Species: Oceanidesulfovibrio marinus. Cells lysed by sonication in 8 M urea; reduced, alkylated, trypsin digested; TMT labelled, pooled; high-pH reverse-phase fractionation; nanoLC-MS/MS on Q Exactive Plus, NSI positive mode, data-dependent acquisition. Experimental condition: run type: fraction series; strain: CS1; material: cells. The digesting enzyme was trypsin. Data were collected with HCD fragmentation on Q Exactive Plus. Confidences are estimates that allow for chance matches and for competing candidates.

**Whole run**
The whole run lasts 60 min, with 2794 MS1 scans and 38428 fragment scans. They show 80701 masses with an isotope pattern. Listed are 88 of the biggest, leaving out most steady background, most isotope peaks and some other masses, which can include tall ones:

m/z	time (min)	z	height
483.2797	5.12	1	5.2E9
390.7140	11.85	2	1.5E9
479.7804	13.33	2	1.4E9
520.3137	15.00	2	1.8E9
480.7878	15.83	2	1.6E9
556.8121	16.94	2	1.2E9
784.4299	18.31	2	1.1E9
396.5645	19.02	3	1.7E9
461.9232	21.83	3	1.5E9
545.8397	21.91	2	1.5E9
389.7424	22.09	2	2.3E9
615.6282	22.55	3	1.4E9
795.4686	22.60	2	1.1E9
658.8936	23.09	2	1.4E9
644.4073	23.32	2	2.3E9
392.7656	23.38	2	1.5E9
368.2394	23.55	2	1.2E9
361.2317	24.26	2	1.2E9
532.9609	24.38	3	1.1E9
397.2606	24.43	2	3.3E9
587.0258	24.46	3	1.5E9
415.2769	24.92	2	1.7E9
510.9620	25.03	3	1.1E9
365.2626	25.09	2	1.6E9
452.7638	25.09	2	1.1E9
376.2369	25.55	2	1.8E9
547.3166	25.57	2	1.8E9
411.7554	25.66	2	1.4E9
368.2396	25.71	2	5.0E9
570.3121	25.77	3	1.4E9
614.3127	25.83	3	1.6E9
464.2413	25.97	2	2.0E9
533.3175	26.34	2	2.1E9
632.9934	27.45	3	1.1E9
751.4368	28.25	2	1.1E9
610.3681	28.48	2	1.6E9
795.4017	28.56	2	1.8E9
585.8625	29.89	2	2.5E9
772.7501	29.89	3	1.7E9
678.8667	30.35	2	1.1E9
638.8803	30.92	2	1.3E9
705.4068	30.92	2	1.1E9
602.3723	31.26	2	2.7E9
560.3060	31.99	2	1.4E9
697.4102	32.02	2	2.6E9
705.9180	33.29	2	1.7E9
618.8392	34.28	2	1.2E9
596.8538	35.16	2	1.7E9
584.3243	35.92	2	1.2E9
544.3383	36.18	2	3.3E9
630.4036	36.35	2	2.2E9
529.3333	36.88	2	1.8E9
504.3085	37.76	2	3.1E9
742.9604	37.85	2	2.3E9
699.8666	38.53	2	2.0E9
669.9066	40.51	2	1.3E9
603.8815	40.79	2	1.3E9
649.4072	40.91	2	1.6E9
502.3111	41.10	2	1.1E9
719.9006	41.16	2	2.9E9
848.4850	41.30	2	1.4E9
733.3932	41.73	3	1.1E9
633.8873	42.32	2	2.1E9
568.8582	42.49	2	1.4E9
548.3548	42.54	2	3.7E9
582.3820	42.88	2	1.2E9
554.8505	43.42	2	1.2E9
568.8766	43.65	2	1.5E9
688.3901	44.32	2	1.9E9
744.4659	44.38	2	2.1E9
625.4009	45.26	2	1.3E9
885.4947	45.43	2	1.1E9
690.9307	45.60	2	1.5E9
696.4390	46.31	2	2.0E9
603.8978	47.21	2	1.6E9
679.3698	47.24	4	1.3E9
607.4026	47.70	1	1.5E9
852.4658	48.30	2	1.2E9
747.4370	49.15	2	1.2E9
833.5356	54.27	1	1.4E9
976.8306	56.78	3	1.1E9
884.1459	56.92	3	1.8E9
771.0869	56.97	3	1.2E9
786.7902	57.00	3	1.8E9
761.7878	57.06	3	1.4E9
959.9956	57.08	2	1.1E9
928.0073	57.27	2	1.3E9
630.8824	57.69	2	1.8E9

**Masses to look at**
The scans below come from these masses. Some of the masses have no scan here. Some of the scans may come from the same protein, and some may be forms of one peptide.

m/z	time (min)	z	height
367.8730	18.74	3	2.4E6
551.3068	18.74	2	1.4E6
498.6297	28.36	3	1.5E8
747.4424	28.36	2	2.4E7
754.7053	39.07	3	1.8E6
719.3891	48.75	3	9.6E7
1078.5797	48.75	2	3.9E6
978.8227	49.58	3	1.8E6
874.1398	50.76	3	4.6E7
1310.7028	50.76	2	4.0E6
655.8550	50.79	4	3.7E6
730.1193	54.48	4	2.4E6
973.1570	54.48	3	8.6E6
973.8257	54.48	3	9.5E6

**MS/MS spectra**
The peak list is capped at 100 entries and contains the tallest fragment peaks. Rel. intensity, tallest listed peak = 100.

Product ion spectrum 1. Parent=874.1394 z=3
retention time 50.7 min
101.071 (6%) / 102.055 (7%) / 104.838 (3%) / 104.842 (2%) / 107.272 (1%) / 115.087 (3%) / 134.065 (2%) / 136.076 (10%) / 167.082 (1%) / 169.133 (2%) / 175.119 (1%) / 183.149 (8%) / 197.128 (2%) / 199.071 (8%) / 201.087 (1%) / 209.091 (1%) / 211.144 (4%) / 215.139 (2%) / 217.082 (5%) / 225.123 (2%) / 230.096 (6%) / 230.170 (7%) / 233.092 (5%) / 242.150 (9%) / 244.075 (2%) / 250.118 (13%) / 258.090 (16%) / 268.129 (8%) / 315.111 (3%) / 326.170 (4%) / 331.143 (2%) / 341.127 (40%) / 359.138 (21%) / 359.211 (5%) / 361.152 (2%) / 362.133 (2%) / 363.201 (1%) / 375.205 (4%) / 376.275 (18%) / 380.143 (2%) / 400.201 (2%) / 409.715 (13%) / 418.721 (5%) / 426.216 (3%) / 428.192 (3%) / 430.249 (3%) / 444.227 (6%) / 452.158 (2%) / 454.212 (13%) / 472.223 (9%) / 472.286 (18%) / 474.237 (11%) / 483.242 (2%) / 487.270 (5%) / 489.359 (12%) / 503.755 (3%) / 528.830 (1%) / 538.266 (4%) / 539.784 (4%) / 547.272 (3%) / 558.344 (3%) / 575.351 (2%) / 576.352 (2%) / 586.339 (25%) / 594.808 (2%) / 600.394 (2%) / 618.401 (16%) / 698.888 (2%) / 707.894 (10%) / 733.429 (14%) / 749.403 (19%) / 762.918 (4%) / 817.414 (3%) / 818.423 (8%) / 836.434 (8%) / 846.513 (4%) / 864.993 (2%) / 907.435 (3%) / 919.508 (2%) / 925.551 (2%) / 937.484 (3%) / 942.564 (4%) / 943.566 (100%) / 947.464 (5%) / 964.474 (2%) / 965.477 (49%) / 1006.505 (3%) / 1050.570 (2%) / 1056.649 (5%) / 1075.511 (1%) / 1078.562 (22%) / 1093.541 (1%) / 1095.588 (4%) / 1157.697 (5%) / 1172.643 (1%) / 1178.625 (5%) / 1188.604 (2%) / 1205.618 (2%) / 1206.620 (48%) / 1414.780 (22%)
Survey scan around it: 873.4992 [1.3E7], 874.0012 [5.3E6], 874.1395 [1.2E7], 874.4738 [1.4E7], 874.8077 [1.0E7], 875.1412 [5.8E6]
What it could be:
1. (+229.16)-EAGVYSEIQPC(+57.02)TIPLDELK(+229.16): near certain, 99%
From: GMP synthase [glutamine-hydrolyzing] (guaA, A0A6M4X9F0)
Peak identities: 101.07 -> imm. Q | 102.06 -> imm. E | 136.08 -> imm. Y | 183.15 -> internal-IP-CO | 197.13 -> internal-TI-H2O | 199.07 -> internal-SE-H2O | 211.14 -> internal-IP | 215.14 -> internal-TI | 217.08 -> internal-SE | 230.10 -> internal-PC(+57.02)-CO | 230.17 -> tag ion | 242.15 -> internal-IQ | 258.09 -> internal-PC(+57.02) | 326.17 -> internal-PLD | 341.13 -> internal-PC(+57.02)T-H2O | 359.14 -> internal-PC(+57.02)T | 359.21 -> b1 | 362.13 -> internal-YSE-H2O | 376.28 -> y1 | 380.14 -> internal-YSE | 430.25 -> b2 | 472.22 -> internal-PC(+57.02)TI | 472.29 -> y6++ | 487.27 -> b3 | 489.36 -> y2 | 528.83 -> y7++ | 558.34 -> a4 | 586.34 -> b4 | 600.39 -> y3-H2O | 618.40 -> y3 | 698.89 -> y10-H2O++ | 707.89 -> y10++ | 733.43 -> y4 | 749.40 -> b5 | 762.92 -> y11-H2O++ | 818.42 -> b6-H2O | 836.43 -> b6 | 846.51 -> y5 | 925.55 -> y6-H2O | 937.48 -> a7 | 943.57 -> y6 | 947.46 -> b7-H2O | 965.48 -> b7 | 1050.57 -> a8 | 1056.65 -> y7 | 1078.56 -> b8 | 1157.70 -> y8 | 1178.63 -> a9 | 1188.60 -> b9-H2O | 1206.62 -> b9 | 1414.78 -> y10

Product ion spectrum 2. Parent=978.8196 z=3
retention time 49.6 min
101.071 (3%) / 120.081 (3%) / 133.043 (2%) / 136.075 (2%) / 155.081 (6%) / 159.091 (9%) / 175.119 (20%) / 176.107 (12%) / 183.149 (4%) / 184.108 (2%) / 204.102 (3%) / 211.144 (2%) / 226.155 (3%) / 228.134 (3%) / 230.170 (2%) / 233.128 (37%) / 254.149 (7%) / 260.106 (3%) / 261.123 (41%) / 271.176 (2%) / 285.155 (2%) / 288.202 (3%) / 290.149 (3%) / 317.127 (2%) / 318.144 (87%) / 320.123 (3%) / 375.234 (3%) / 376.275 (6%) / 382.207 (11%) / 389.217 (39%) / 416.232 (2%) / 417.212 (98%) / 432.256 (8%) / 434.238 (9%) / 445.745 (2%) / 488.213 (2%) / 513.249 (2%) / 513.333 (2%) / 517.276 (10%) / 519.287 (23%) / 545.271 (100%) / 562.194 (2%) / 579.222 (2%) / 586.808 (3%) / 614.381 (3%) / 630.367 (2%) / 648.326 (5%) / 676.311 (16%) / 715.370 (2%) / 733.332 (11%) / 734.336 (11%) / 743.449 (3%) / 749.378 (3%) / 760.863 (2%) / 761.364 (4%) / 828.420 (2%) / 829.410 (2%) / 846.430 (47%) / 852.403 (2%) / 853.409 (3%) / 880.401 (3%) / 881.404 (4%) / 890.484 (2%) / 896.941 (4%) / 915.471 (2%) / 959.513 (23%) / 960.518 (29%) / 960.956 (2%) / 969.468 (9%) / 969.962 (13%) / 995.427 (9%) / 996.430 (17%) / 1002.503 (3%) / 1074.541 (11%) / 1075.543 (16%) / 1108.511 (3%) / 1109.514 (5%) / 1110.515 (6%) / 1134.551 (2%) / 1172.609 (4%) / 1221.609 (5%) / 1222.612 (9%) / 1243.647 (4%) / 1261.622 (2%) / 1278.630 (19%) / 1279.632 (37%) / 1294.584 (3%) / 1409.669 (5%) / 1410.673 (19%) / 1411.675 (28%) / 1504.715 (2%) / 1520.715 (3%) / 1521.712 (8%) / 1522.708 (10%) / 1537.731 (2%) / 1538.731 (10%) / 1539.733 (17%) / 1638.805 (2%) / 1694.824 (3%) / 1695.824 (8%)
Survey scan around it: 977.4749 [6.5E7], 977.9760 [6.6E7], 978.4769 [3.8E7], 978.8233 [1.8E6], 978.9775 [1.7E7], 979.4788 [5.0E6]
What it could be:
1. (+229.16)-ADLTLM(+15.99)EDC(+57.02)PLWAGLSDADTHK(+229.16) with an M+1 precursor: very likely, 90%
From: GMP synthase [glutamine-hydrolyzing] (guaA, A0A6M4X9F0)
Peak identities: 133.04 -> imm. C(cam) | 159.09 -> imm. W | 230.17 -> tag ion | 376.28 -> y1 | 416.23 -> b2 | 513.33 -> y2 | 586.81 -> y9++ | 614.38 -> y3 | 630.37 -> b4 | 715.37 -> y11++ | 743.45 -> b5 | 890.48 -> b6 | 915.47 -> y6 | 1002.50 -> y7 | 1134.55 -> b8 | 1172.61 -> y9 | 1243.65 -> y10 | 1294.58 -> b9 | 1504.72 -> b11

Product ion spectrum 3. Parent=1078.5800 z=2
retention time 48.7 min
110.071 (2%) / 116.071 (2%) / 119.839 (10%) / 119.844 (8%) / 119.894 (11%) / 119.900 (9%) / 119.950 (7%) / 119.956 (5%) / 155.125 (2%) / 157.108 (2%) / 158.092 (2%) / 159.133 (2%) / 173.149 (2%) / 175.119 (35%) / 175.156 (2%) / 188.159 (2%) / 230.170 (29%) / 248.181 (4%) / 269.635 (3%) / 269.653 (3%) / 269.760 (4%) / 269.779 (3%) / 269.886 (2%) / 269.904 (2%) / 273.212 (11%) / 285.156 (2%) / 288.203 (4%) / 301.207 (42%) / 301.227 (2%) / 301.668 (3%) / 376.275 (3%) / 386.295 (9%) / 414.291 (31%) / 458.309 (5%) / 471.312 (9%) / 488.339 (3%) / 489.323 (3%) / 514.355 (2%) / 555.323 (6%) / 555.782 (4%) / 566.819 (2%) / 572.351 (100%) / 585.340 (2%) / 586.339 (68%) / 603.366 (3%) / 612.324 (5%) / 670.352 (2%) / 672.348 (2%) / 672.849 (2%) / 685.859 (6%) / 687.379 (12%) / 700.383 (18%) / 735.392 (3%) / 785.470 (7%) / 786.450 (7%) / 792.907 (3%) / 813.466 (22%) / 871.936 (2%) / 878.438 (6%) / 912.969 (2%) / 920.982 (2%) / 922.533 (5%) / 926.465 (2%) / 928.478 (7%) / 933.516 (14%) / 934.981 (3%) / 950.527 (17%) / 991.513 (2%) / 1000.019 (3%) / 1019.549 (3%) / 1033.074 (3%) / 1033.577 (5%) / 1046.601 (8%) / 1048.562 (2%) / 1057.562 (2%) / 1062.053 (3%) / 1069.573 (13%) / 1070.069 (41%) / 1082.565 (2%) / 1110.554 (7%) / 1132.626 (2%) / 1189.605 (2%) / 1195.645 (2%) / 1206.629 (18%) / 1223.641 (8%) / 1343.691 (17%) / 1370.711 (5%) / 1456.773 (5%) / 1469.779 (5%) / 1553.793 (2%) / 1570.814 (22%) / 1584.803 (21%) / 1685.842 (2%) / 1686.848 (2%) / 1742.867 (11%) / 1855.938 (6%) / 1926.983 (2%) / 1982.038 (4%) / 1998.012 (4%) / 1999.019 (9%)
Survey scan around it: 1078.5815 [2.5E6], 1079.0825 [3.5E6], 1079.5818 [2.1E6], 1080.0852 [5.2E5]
What it could be:
1. (+229.16)-AIGDNLHC(+57.02)IFVDNGLLR: near certain, 99%
From: GMP synthase [glutamine-hydrolyzing] (guaA, A0A6M4X9F0)
Peak identities: 110.07 -> imm. H | 157.11 -> y1-H2O | 158.09 -> y1-NH3 | 175.12 -> y1 | 230.17 -> tag ion | 273.21 -> a1 | 285.16 -> internal-NGL | 288.20 -> y2 | 301.21 -> b1 | 386.30 -> a2 | 414.29 -> b2 | 458.31 -> y4 | 471.31 -> b3 | 555.32 -> y5-NH3 | 555.78 -> b8++ | 572.35 -> y5 | 586.34 -> b4 | 612.32 -> b9++ | 670.35 -> y6-NH3 | 672.35 -> y11++ | 672.85 -> y11++ isotope | 685.86 -> b10++ | 687.38 -> y6 | 700.38 -> b5 | 735.39 -> b11++ | 785.47 -> a6 | 786.45 -> y7 | 792.91 -> b12++ | 813.47 -> b6 | 871.94 -> y15++ | 878.44 -> b14++ | 922.53 -> a7 | 926.47 -> b15-NH3++ | 928.48 -> y16++ | 933.52 -> y8 | 934.98 -> b15++ | 950.53 -> b7 | 991.51 -> b16++ | 1046.60 -> y9 | 1069.57 -> prec-H2O++ | 1070.07 -> prec-NH3++ | 1082.57 -> a8 | 1110.55 -> b8 | 1189.61 -> y10-NH3 | 1195.65 -> a9 | 1206.63 -> y10 | 1223.64 -> b9 | 1343.69 -> y11 | 1370.71 -> b10 | 1456.77 -> y12 | 1469.78 -> b11 | 1553.79 -> y13-NH3 | 1570.81 -> y13 | 1584.80 -> b12 | 1685.84 -> y14 | 1686.85 -> y14 isotope | 1742.87 -> y15 | 1855.94 -> y16 | 1982.04 -> b16

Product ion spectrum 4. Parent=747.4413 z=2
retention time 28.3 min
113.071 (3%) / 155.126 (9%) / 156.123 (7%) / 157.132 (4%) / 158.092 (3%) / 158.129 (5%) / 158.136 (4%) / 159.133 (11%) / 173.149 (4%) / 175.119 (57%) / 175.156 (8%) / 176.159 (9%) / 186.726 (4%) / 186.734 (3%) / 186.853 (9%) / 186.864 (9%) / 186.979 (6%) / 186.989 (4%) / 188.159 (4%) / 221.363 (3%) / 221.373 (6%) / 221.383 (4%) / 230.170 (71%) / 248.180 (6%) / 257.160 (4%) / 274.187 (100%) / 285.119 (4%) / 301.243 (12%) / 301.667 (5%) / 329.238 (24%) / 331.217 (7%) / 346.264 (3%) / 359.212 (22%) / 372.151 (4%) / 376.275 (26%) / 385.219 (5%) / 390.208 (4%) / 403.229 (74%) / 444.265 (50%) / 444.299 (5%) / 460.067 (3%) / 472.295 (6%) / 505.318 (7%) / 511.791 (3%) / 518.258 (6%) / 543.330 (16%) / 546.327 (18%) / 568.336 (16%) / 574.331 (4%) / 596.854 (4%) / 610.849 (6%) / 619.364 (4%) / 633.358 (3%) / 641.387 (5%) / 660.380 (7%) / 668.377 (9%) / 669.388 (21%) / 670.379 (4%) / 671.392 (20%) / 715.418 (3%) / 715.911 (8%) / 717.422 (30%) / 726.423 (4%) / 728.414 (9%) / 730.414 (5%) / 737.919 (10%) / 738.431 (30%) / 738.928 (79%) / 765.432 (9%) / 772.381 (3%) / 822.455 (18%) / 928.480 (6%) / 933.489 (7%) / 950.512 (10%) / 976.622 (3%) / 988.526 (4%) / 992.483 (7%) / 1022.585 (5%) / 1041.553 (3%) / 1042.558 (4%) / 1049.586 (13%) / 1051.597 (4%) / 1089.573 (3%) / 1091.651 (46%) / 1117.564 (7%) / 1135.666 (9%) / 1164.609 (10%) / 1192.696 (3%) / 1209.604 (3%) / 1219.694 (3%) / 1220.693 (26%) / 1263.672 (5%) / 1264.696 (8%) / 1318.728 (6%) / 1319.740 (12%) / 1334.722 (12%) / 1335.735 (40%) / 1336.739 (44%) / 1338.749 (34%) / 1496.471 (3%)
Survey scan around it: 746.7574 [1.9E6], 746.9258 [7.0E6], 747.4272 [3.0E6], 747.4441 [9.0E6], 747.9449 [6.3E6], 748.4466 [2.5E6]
What it could be:
1. (+229.16)-ELFK(+229.16)DEVR: near certain, 99%
From: GMP synthase [glutamine-hydrolyzing] (guaA, A0A6M4X9F0)
Peak identities: 158.09 -> y1-NH3 | 175.12 -> y1 | 230.17 -> tag ion | 257.16 -> y2-NH3 | 274.19 -> y2 | 331.22 -> a1 | 359.21 -> b1 | 385.22 -> y3-H2O | 403.23 -> y3 | 444.30 -> a2 | 472.30 -> b2 | 511.79 -> y6++ | 518.26 -> y4 | 546.33 -> b5++ | 568.34 -> y7++ | 610.85 -> b6++ | 619.36 -> b3 | 660.38 -> b7++ | 738.43 -> prec-H2O++ | 738.93 -> prec-NH3++ | 976.62 -> b4 | 1022.59 -> y6 | 1091.65 -> b5 | 1135.67 -> y7 | 1192.70 -> a6 | 1220.69 -> b6
Looks chimeric with: (+229.16)-VDVQGPYEK(+229.16), 2+, precursor 746.93. Ions: 376.28 -> y1 | 444.27 -> b2 | 505.32 -> y2 | 543.33 -> b3 | 668.38 -> y3 | 671.39 -> b4 | 728.41 -> b5 | 765.43 -> y4 | 822.46 -> y5 | 950.51 -> y6 | 988.53 -> b7 | 1049.59 -> y7 | 1117.56 -> b8 | 1164.61 -> y8

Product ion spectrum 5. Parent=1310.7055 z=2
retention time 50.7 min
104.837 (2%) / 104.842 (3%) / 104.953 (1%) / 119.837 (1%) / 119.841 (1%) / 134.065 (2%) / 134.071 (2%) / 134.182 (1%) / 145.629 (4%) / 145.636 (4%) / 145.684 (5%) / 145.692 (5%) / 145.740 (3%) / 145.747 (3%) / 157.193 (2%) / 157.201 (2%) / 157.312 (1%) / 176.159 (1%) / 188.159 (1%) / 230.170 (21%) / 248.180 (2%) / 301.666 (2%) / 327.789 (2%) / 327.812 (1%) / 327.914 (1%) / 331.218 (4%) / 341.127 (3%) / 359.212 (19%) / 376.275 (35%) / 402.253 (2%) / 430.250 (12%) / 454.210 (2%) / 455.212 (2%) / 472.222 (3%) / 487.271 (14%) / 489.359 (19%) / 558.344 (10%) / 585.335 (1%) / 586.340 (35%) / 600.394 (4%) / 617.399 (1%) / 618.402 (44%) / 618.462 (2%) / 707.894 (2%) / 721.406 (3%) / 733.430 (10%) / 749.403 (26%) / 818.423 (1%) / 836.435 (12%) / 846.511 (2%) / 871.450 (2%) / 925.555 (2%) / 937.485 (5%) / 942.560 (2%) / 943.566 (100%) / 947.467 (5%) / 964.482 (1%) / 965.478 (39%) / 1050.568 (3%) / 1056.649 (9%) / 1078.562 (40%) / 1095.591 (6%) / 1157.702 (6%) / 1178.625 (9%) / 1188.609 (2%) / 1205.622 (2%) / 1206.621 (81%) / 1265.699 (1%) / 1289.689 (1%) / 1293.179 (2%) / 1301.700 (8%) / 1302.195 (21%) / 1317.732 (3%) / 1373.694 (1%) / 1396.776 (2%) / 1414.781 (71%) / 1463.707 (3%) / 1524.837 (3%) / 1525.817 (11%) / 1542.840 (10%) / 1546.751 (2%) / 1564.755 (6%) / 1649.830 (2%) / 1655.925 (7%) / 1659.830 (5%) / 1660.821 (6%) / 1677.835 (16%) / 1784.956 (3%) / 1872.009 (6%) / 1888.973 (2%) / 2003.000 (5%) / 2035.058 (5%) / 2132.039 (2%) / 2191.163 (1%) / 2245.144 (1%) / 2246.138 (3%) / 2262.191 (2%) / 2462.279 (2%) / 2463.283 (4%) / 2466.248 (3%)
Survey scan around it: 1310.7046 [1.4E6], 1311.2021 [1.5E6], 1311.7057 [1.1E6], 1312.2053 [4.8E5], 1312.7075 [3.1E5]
Same neutral mass as scan 1, at another charge and at about the same time. The peaks in common include scan 1's y3, y4, y5, y6, y7, y8, y10 and y10++.
What it could be:
1. (+229.16)-EAGVYSEIQPC(+57.02)TIPLDELK(+229.16): near certain, 99%
From: GMP synthase [glutamine-hydrolyzing] (guaA, A0A6M4X9F0)
Peak identities: 230.17 -> tag ion | 331.22 -> a1 | 359.21 -> b1 | 376.28 -> y1 | 402.25 -> a2 | 430.25 -> b2 | 455.21 -> internal-PLDE | 472.22 -> internal-PC(+57.02)TI | 487.27 -> b3 | 489.36 -> y2 | 558.34 -> a4 | 586.34 -> b4 | 600.39 -> y3-H2O | 618.40 -> y3 | 707.89 -> y10++ | 721.41 -> a5 | 733.43 -> y4 | 749.40 -> b5 | 818.42 -> b6-H2O | 836.44 -> b6 | 846.51 -> y5 | 925.56 -> y6-H2O | 937.49 -> a7 | 943.57 -> y6 | 947.47 -> b7-H2O | 965.48 -> b7 | 1050.57 -> a8 | 1056.65 -> y7 | 1078.56 -> b8 | 1157.70 -> y8 | 1178.63 -> a9 | 1188.61 -> b9-H2O | 1206.62 -> b9 | 1301.70 -> prec-H2O++ | 1302.20 -> prec-NH3++ | 1317.73 -> y9 | 1396.78 -> y10-H2O | 1414.78 -> y10 | 1463.71 -> b11 | 1524.84 -> y11-H2O | 1525.82 -> y11-NH3 | 1542.84 -> y11 | 1546.75 -> b12-H2O | 1564.76 -> b12 | 1649.83 -> a13 | 1655.93 -> y12 | 1659.83 -> b13-H2O | 1660.82 -> b13-NH3 | 1677.84 -> b13 | 1784.96 -> y13 | 1872.01 -> y14 | 2003.00 -> b16 | 2035.06 -> y15 | 2132.04 -> b17 | 2191.16 -> y17 | 2245.14 -> b18 | 2246.14 -> b18 isotope | 2262.19 -> y18

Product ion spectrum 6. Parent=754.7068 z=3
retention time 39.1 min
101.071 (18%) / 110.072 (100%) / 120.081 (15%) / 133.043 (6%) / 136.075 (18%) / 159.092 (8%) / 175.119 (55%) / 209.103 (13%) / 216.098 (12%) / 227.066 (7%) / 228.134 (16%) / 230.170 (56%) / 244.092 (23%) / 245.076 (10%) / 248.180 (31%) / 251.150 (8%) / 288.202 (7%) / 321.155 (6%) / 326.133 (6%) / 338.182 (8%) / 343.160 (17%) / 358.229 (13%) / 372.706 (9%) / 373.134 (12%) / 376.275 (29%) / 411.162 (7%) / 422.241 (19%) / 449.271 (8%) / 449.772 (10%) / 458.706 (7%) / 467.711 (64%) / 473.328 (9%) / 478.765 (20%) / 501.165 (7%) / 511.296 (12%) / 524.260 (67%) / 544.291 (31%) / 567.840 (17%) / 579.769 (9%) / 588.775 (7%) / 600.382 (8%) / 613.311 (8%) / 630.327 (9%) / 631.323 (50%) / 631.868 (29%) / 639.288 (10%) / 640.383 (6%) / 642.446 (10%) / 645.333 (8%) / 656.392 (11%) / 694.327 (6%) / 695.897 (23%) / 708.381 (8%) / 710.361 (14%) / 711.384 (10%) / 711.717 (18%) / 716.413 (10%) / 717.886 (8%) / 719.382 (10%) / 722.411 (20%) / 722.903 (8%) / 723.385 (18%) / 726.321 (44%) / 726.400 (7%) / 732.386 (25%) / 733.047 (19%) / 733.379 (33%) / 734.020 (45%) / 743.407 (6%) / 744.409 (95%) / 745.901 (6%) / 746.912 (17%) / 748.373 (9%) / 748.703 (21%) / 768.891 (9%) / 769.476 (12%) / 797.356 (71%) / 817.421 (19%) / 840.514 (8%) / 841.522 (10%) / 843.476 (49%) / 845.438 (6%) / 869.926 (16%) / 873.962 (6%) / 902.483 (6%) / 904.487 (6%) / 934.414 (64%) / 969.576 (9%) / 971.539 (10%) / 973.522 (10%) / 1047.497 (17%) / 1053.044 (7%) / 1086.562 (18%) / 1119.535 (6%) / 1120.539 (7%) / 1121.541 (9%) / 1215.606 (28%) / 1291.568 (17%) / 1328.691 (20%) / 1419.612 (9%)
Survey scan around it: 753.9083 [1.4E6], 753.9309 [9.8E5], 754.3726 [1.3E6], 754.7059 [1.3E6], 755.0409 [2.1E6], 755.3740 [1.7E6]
What it could be:
1. (+229.16)-QADSIVQDELHASDWYR: near certain, 99%
From: GMP synthase [glutamine-hydrolyzing] (guaA, A0A6M4X9F0)
Peak identities: 101.07 -> imm. Q | 110.07 -> imm. H | 136.08 -> imm. Y | 159.09 -> imm. W | 175.12 -> y1 | 209.10 -> internal-HA | 216.10 -> internal-QD-CO | 227.07 -> internal-DE-H2O | 228.13 -> internal-VQ | 230.17 -> tag ion | 244.09 -> internal-QD | 245.08 -> internal-DE | 251.15 -> internal-LH | 321.16 -> y2-NH3 | 338.18 -> y2 | 343.16 -> internal-VQD | 358.23 -> b1 | 373.13 -> internal-QDE | 411.16 -> internal-HASD | 458.71 -> y7-H2O++ | 467.71 -> y7++ | 524.26 -> y3 | 544.29 -> b3 | 579.77 -> y9-H2O++ | 588.78 -> y9++ | 613.31 -> b4-H2O | 631.32 -> b4 | 639.29 -> y4 | 716.41 -> a5 | 726.32 -> y5 | 726.40 -> b5-H2O | 733.38 -> b11++ | 744.41 -> b5 | 748.70 -> prec-H2O+++ | 768.89 -> b12++ | 797.36 -> y6 | 843.48 -> b6 | 869.93 -> b14++ | 934.41 -> y7 | 971.54 -> b7 | 1047.50 -> y8 | 1086.56 -> b8 | 1215.61 -> b9 | 1291.57 -> y10 | 1328.69 -> b10

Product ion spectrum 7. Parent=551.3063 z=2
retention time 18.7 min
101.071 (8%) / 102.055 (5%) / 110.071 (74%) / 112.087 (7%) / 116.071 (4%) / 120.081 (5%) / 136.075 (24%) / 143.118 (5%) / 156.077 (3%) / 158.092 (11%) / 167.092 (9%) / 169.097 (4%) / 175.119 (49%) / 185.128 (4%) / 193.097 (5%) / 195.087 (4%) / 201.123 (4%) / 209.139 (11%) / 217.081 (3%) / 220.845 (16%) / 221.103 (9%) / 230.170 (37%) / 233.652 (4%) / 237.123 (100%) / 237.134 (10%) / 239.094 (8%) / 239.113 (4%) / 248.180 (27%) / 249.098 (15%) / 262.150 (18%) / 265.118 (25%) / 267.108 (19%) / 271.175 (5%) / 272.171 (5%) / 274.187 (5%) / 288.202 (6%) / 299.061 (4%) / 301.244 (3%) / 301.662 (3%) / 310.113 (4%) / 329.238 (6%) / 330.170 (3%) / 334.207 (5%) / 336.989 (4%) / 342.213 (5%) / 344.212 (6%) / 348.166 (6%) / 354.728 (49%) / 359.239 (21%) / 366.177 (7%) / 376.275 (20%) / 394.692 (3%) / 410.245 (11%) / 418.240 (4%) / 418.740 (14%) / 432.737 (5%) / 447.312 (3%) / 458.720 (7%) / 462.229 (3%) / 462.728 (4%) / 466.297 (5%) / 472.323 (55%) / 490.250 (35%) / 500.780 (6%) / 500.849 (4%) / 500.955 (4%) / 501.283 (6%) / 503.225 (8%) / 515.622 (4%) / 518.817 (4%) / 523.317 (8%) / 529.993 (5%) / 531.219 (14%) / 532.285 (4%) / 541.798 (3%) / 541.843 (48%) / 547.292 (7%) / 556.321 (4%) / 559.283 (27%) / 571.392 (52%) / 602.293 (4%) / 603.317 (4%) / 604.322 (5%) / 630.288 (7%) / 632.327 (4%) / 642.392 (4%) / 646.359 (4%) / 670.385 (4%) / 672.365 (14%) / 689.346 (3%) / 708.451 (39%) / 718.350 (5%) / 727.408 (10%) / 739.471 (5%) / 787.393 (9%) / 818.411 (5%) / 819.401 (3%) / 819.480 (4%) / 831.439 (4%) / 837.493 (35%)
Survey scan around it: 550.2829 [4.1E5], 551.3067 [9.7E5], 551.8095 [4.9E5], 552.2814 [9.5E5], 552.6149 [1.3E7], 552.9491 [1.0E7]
What it could be:
1. TYEHVIALR: near certain, 99%
From: GMP synthase [glutamine-hydrolyzing] (guaA, A0A6M4X9F0)
Peak identities: 102.06 -> imm. E | 110.07 -> imm. H | 112.09 -> imm. R-NH3 | 136.08 -> imm. Y | 158.09 -> y1-NH3 | 175.12 -> y1 | 185.13 -> internal-IA | 209.14 -> internal-HV-CO | 237.12 -> a2 | 237.13 -> internal-HV | 239.11 -> internal-EH-CO | 249.10 -> internal-EH-H2O | 265.12 -> b2 | 267.11 -> internal-EH | 271.18 -> y2-NH3 | 288.20 -> y2 | 342.21 -> y3-NH3 | 348.17 -> internal-EHV-H2O | 354.73 -> y6++ | 359.24 -> y3 | 366.18 -> internal-EHV | 410.25 -> y7-H2O++ | 472.32 -> y4 | 500.78 -> y8++ | 501.28 -> y8++ isotope | 503.23 -> a4 | 531.22 -> b4 | 571.39 -> y5 | 602.29 -> a5 | 630.29 -> b5 | 708.45 -> y6 | 819.48 -> y7-H2O | 837.49 -> y7

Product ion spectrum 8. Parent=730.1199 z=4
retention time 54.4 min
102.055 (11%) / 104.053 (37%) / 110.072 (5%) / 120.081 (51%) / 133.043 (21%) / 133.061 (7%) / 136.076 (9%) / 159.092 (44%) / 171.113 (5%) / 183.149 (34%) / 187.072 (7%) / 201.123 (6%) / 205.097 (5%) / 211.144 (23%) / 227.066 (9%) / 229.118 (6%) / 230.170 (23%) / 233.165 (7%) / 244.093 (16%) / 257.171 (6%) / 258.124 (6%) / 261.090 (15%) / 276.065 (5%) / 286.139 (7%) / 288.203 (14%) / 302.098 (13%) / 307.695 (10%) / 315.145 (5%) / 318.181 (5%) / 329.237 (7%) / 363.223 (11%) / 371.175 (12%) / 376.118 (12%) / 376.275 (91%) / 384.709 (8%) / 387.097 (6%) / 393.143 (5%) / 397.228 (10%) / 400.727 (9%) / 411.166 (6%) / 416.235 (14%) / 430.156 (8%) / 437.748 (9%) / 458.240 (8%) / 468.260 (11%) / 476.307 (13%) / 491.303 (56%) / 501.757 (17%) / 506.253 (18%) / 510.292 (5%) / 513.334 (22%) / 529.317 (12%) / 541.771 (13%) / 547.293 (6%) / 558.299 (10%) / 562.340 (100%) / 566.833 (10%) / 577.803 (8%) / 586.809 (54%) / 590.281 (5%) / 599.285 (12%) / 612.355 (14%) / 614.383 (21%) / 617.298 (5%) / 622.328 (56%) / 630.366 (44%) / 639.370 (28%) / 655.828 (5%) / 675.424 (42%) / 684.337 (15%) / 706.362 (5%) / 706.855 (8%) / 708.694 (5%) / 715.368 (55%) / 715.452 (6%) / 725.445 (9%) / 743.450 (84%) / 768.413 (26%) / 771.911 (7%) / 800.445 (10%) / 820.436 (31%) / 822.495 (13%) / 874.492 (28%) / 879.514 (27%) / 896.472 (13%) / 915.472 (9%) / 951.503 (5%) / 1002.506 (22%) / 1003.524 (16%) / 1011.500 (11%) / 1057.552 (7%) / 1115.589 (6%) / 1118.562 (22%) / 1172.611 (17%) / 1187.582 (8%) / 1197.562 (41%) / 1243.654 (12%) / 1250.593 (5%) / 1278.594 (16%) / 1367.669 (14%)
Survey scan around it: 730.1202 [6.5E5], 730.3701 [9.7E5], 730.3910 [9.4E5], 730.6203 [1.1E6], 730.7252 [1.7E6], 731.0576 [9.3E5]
What it could be:
1. (+229.16)-ADLTLMEDC(+57.02)PLWAGLSDADTHK(+229.16): near certain, 99%
From: GMP synthase [glutamine-hydrolyzing] (guaA, A0A6M4X9F0)
Peak identities: 102.06 -> imm. E | 104.05 -> imm. M | 110.07 -> imm. H | 133.04 -> imm. C(cam) | 159.09 -> imm. W | 171.11 -> internal-GL | 183.15 -> internal-PL-CO | 187.07 -> internal-DA | 201.12 -> internal-LS | 211.14 -> internal-PL | 229.12 -> internal-DL | 230.17 -> tag ion | 257.17 -> y2++ | 258.12 -> internal-WA | 261.09 -> internal-ME | 276.07 -> internal-DC(+57.02) | 302.10 -> internal-DAD | 307.70 -> y3++ | 315.15 -> internal-WAG | 371.18 -> internal-C(+57.02)PL | 376.12 -> internal-MED | 376.28 -> y1 | 400.73 -> y5++ | 416.24 -> b2 | 458.24 -> y6++ | 468.26 -> internal-PLWA | 501.76 -> y7++ | 513.33 -> y2 | 529.32 -> b3 | 547.29 -> y13+++ | 558.30 -> y8++ | 577.80 -> y9-H2O++ | 586.81 -> y9++ | 612.36 -> b4-H2O | 614.38 -> y3 | 622.33 -> y10++ | 630.37 -> b4 | 706.36 -> y11-H2O++ | 706.86 -> y11-NH3++ | 715.37 -> y11++ | 715.45 -> a5 | 725.45 -> b5-H2O | 743.45 -> b5 | 771.91 -> y12++ | 800.45 -> y5 | 820.44 -> y13++ | 874.49 -> b6 | 915.47 -> y6 | 1002.51 -> y7 | 1003.52 -> b7 | 1115.59 -> y8 | 1118.56 -> b8 | 1172.61 -> y9 | 1243.65 -> y10 | 1250.59 -> a9 | 1278.59 -> b9
Looks chimeric with: (+229.16)-VFYEQDADLGFLADK(+229.16), 3+, precursor 730.39. Ions: 476.31 -> b2 | 491.30 -> y2 | 562.34 -> y3 | 639.37 -> b3 | 675.42 -> y4 | 768.41 -> b4 | 822.50 -> y5 | 879.51 -> y6 | 896.47 -> b5 | 1011.50 -> b6 | 1197.56 -> b8 | 1367.67 -> b10

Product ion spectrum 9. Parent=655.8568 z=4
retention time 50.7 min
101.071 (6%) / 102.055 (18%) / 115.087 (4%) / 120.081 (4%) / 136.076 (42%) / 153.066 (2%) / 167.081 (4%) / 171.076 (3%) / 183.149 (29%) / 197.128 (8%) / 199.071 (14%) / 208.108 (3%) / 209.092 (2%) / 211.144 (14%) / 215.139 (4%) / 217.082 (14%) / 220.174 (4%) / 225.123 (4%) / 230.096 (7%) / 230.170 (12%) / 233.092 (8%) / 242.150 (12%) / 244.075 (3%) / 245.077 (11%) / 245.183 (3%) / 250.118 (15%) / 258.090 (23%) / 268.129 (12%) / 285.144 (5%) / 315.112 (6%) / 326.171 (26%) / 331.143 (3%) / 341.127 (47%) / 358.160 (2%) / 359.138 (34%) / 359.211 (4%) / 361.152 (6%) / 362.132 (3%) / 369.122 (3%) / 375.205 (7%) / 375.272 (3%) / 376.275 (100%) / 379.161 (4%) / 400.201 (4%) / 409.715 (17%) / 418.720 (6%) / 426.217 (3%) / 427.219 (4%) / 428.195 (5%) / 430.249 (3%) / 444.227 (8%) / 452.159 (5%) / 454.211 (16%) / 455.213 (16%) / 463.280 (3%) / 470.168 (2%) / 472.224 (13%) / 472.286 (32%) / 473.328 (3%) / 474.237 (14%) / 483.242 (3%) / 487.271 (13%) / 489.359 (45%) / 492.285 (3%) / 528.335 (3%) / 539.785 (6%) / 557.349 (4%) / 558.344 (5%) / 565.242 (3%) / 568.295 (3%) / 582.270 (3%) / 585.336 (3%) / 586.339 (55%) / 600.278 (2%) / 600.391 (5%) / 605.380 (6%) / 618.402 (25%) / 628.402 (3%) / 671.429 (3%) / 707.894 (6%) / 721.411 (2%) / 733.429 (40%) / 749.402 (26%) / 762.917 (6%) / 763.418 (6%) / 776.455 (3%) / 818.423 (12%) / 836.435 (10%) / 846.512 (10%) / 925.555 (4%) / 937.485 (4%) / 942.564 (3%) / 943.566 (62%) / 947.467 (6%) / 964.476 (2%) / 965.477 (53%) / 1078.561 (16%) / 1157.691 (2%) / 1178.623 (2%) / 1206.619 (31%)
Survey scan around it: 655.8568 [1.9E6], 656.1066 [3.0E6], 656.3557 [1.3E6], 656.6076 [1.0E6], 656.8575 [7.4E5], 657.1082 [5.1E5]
Same neutral mass as scan 5, at another charge and at about the same time. The peaks in common include scan 5's y1, y2, y3, y4, y5, y6, y8 and y10++.
What it could be:
1. (+229.16)-EAGVYSEIQPC(+57.02)TIPLDELK(+229.16): near certain, 99%
From: GMP synthase [glutamine-hydrolyzing] (guaA, A0A6M4X9F0)
Peak identities: 101.07 -> imm. Q | 102.06 -> imm. E | 136.08 -> imm. Y | 183.15 -> internal-IP-CO | 197.13 -> internal-TI-H2O | 199.07 -> internal-SE-H2O | 211.14 -> internal-IP | 215.14 -> internal-TI | 217.08 -> internal-SE | 230.10 -> internal-PC(+57.02)-CO | 230.17 -> tag ion | 242.15 -> internal-IQ | 245.08 -> internal-DE | 245.18 -> y2++ | 258.09 -> internal-PC(+57.02) | 326.17 -> internal-PLD | 341.13 -> internal-PC(+57.02)T-H2O | 358.16 -> internal-LDE | 359.14 -> internal-PC(+57.02)T | 359.21 -> b1 | 376.28 -> y1 | 430.25 -> b2 | 455.21 -> internal-PLDE | 463.28 -> y6-H2O++ | 472.22 -> internal-PC(+57.02)TI | 472.29 -> y6++ | 487.27 -> b3 | 489.36 -> y2 | 558.34 -> a4 | 568.30 -> internal-PLDEL | 586.34 -> b4 | 600.39 -> y3-H2O | 618.40 -> y3 | 707.89 -> y10++ | 721.41 -> a5 | 733.43 -> y4 | 749.40 -> b5 | 762.92 -> y11-H2O++ | 763.42 -> y11-H2O++ isotope | 818.42 -> b6-H2O | 836.44 -> b6 | 846.51 -> y5 | 925.56 -> y6-H2O | 937.49 -> a7 | 943.57 -> y6 | 947.47 -> b7-H2O | 965.48 -> b7 | 1078.56 -> b8 | 1157.69 -> y8 | 1178.62 -> a9 | 1206.62 -> b9

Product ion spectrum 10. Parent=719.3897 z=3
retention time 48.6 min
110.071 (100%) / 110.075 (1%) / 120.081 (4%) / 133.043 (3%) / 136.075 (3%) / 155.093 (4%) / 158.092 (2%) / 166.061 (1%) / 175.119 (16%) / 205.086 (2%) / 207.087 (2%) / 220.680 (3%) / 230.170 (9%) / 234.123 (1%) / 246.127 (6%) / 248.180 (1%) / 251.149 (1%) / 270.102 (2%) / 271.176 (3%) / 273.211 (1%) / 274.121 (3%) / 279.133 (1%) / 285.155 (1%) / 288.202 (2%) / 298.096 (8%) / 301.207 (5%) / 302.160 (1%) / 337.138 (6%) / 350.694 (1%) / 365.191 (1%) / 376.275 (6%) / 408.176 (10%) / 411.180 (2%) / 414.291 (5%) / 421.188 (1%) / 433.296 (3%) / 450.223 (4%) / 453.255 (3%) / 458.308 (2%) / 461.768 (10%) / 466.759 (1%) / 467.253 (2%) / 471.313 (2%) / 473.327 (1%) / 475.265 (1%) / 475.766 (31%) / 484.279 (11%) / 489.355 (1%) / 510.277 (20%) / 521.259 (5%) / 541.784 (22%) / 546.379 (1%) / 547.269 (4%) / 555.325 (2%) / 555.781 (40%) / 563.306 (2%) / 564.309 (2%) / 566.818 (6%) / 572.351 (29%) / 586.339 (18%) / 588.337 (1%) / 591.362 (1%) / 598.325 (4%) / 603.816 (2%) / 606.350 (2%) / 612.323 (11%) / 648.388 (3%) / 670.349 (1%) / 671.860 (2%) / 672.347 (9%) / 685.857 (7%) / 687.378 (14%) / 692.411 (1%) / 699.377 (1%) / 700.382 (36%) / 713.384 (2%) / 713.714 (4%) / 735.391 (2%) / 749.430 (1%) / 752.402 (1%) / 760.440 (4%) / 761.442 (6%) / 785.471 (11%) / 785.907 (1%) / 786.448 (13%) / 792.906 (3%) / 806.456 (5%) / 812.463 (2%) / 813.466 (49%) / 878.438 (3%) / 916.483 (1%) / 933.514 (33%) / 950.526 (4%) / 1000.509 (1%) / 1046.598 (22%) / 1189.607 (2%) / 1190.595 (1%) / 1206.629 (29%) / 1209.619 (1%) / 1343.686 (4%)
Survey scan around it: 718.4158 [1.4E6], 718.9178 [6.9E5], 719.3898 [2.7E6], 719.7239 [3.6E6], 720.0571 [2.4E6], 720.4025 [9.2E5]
The same neutral mass as scan 3, at another charge and at about the same time. Shared peaks include that scan's y5, y6, y7, y8, y9, y10, y11 and y11++.
What it could be:
1. (+229.16)-AIGDNLHC(+57.02)IFVDNGLLR: near certain, 99%
From: GMP synthase [glutamine-hydrolyzing] (guaA, A0A6M4X9F0)
Peak identities: 110.07 -> imm. H | 120.08 -> imm. F | 133.04 -> imm. C(cam) | 158.09 -> y1-NH3 | 175.12 -> y1 | 230.17 -> tag ion | 246.13 -> internal-C(+57.02)I-CO | 251.15 -> internal-LH | 270.10 -> internal-HC(+57.02)-CO | 271.18 -> y2-NH3 | 273.21 -> a1 | 274.12 -> internal-C(+57.02)I | 285.16 -> internal-NGL | 288.20 -> y2 | 298.10 -> internal-HC(+57.02) | 301.21 -> b1 | 365.19 -> internal-NLH | 411.18 -> internal-LHC(+57.02) | 414.29 -> b2 | 421.19 -> internal-C(+57.02)IF | 458.31 -> y4 | 466.76 -> b7-H2O++ | 471.31 -> b3 | 475.77 -> b7++ | 547.27 -> b8-NH3++ | 555.33 -> y5-NH3 | 555.78 -> b8++ | 572.35 -> y5 | 586.34 -> b4 | 603.82 -> y10++ | 612.32 -> b9++ | 670.35 -> y6-NH3 | 672.35 -> y11++ | 685.86 -> b10++ | 687.38 -> y6 | 700.38 -> b5 | 713.38 -> prec-H2O+++ | 713.71 -> prec-NH3+++ | 735.39 -> b11++ | 785.47 -> a6 | 785.91 -> y13++ | 786.45 -> y7 | 792.91 -> b12++ | 813.47 -> b6 | 878.44 -> b14++ | 916.48 -> y8-NH3 | 933.51 -> y8 | 950.53 -> b7 | 1046.60 -> y9 | 1189.61 -> y10-NH3 | 1206.63 -> y10 | 1343.69 -> y11

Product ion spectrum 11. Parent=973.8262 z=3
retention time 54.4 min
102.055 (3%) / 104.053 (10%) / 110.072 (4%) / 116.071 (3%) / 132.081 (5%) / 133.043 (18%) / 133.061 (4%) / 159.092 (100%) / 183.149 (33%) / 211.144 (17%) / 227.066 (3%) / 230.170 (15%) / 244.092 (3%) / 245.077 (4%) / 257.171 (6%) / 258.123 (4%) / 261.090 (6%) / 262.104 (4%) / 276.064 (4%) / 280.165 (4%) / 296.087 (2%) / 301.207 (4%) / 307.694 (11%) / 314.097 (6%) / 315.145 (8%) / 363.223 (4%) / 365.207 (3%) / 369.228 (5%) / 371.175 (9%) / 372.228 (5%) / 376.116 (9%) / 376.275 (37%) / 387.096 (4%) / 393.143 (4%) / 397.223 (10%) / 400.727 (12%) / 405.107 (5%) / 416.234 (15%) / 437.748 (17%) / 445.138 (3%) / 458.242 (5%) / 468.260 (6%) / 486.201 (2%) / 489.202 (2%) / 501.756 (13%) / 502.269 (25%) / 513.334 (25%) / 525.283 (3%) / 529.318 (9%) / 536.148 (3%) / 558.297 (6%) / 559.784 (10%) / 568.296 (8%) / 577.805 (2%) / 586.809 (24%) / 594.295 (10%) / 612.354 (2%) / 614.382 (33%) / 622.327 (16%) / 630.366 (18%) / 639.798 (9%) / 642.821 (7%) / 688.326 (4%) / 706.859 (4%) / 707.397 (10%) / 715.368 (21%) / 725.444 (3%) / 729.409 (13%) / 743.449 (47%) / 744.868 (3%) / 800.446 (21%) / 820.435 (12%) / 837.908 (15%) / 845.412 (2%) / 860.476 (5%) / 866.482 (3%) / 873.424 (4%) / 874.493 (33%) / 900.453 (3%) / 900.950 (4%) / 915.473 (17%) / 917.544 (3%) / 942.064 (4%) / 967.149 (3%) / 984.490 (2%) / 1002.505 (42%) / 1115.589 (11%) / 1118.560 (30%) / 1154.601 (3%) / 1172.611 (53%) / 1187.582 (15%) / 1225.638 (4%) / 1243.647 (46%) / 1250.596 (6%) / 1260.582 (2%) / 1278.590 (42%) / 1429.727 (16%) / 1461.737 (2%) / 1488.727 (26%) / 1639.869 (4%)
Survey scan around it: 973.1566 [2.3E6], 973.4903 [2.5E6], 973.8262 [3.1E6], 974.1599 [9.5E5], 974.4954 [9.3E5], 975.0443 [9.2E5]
What it could be:
1. (+229.16)-ADLTLMEDC(+57.02)PLWAGLSDADTHK(+229.16) with an M+2 precursor: near certain, 99%
From: GMP synthase [glutamine-hydrolyzing] (guaA, A0A6M4X9F0)
Peak identities: 102.06 -> imm. E | 104.05 -> imm. M | 110.07 -> imm. H | 133.04 -> imm. C(cam) | 159.09 -> imm. W | 183.15 -> internal-PL-CO | 211.14 -> internal-PL | 227.07 -> internal-ED-H2O | 230.17 -> tag ion | 245.08 -> internal-ED | 257.17 -> y2++ | 258.12 -> internal-WA | 261.09 -> internal-ME | 276.06 -> internal-DC(+57.02) | 301.21 -> b1 | 307.69 -> y3++ | 315.15 -> internal-WAG | 365.21 -> y4++ | 371.18 -> internal-C(+57.02)PL | 376.12 -> internal-MED | 376.28 -> y1 | 387.10 -> internal-EDC(+57.02)-H2O | 397.22 -> internal-PLW | 400.73 -> y5++ | 405.11 -> internal-EDC(+57.02) | 416.23 -> b2 | 458.24 -> y6++ | 468.26 -> internal-PLWA | 486.20 -> internal-DC(+57.02)PL | 489.20 -> internal-LMED | 501.76 -> y7++ | 513.33 -> y2 | 525.28 -> internal-PLWAG | 529.32 -> b3 | 536.15 -> internal-MEDC(+57.02) | 558.30 -> y8++ | 577.81 -> y9-H2O++ | 586.81 -> y9++ | 612.35 -> b4-H2O | 614.38 -> y3 | 622.33 -> y10++ | 630.37 -> b4 | 706.86 -> y11-NH3++ | 715.37 -> y11++ | 725.44 -> b5-H2O | 729.41 -> y4 | 743.45 -> b5 | 800.45 -> y5 | 820.44 -> y13++ | 874.49 -> b6 | 900.45 -> y14++ | 900.95 -> y14++ isotope | 915.47 -> y6 | 967.15 -> prec-H2O+++ | 984.49 -> y7-H2O | 1002.51 -> y7 | 1115.59 -> y8 | 1118.56 -> b8 | 1154.60 -> y9-H2O | 1172.61 -> y9 | 1225.64 -> y10-H2O | 1243.65 -> y10 | 1250.60 -> a9 | 1260.58 -> b9-H2O | 1278.59 -> b9 | 1429.73 -> y11 | 1488.73 -> b11 | 1639.87 -> y13

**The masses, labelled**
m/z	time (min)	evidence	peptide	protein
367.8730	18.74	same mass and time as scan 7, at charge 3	TYEHVIALR	guaA
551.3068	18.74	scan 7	TYEHVIALR	guaA
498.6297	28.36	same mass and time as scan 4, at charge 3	(+229.16)-ELFK(+229.16)DEVR	guaA
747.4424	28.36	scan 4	(+229.16)-ELFK(+229.16)DEVR	guaA
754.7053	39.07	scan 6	(+229.16)-QADSIVQDELHASDWYR	guaA
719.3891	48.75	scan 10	(+229.16)-AIGDNLHC(+57.02)IFVDNGLLR	guaA
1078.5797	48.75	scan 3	(+229.16)-AIGDNLHC(+57.02)IFVDNGLLR	guaA
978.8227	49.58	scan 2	(+229.16)-ADLTLM(+15.99)EDC(+57.02)PLWAGLSDADTHK(+229.16) with an M+1 precursor	guaA
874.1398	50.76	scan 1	(+229.16)-EAGVYSEIQPC(+57.02)TIPLDELK(+229.16)	guaA
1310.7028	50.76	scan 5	(+229.16)-EAGVYSEIQPC(+57.02)TIPLDELK(+229.16)	guaA
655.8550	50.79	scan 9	(+229.16)-EAGVYSEIQPC(+57.02)TIPLDELK(+229.16)	guaA
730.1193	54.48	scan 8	(+229.16)-ADLTLMEDC(+57.02)PLWAGLSDADTHK(+229.16)	guaA
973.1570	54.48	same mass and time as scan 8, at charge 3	(+229.16)-ADLTLMEDC(+57.02)PLWAGLSDADTHK(+229.16)	guaA
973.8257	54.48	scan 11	(+229.16)-ADLTLMEDC(+57.02)PLWAGLSDADTHK(+229.16) with an M+2 precursor	guaA

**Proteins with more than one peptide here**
- Scans 1, 2, 3, 4, 5, 6, 7, 8, 9, 10 and 11: 6 peptides of GMP synthase [glutamine-hydrolyzing] (guaA, A0A6M4X9F0). These scans cover residues 26-44, 108-129, 241-257, 368-375, 416-432 and 455-463 of its 515 residues.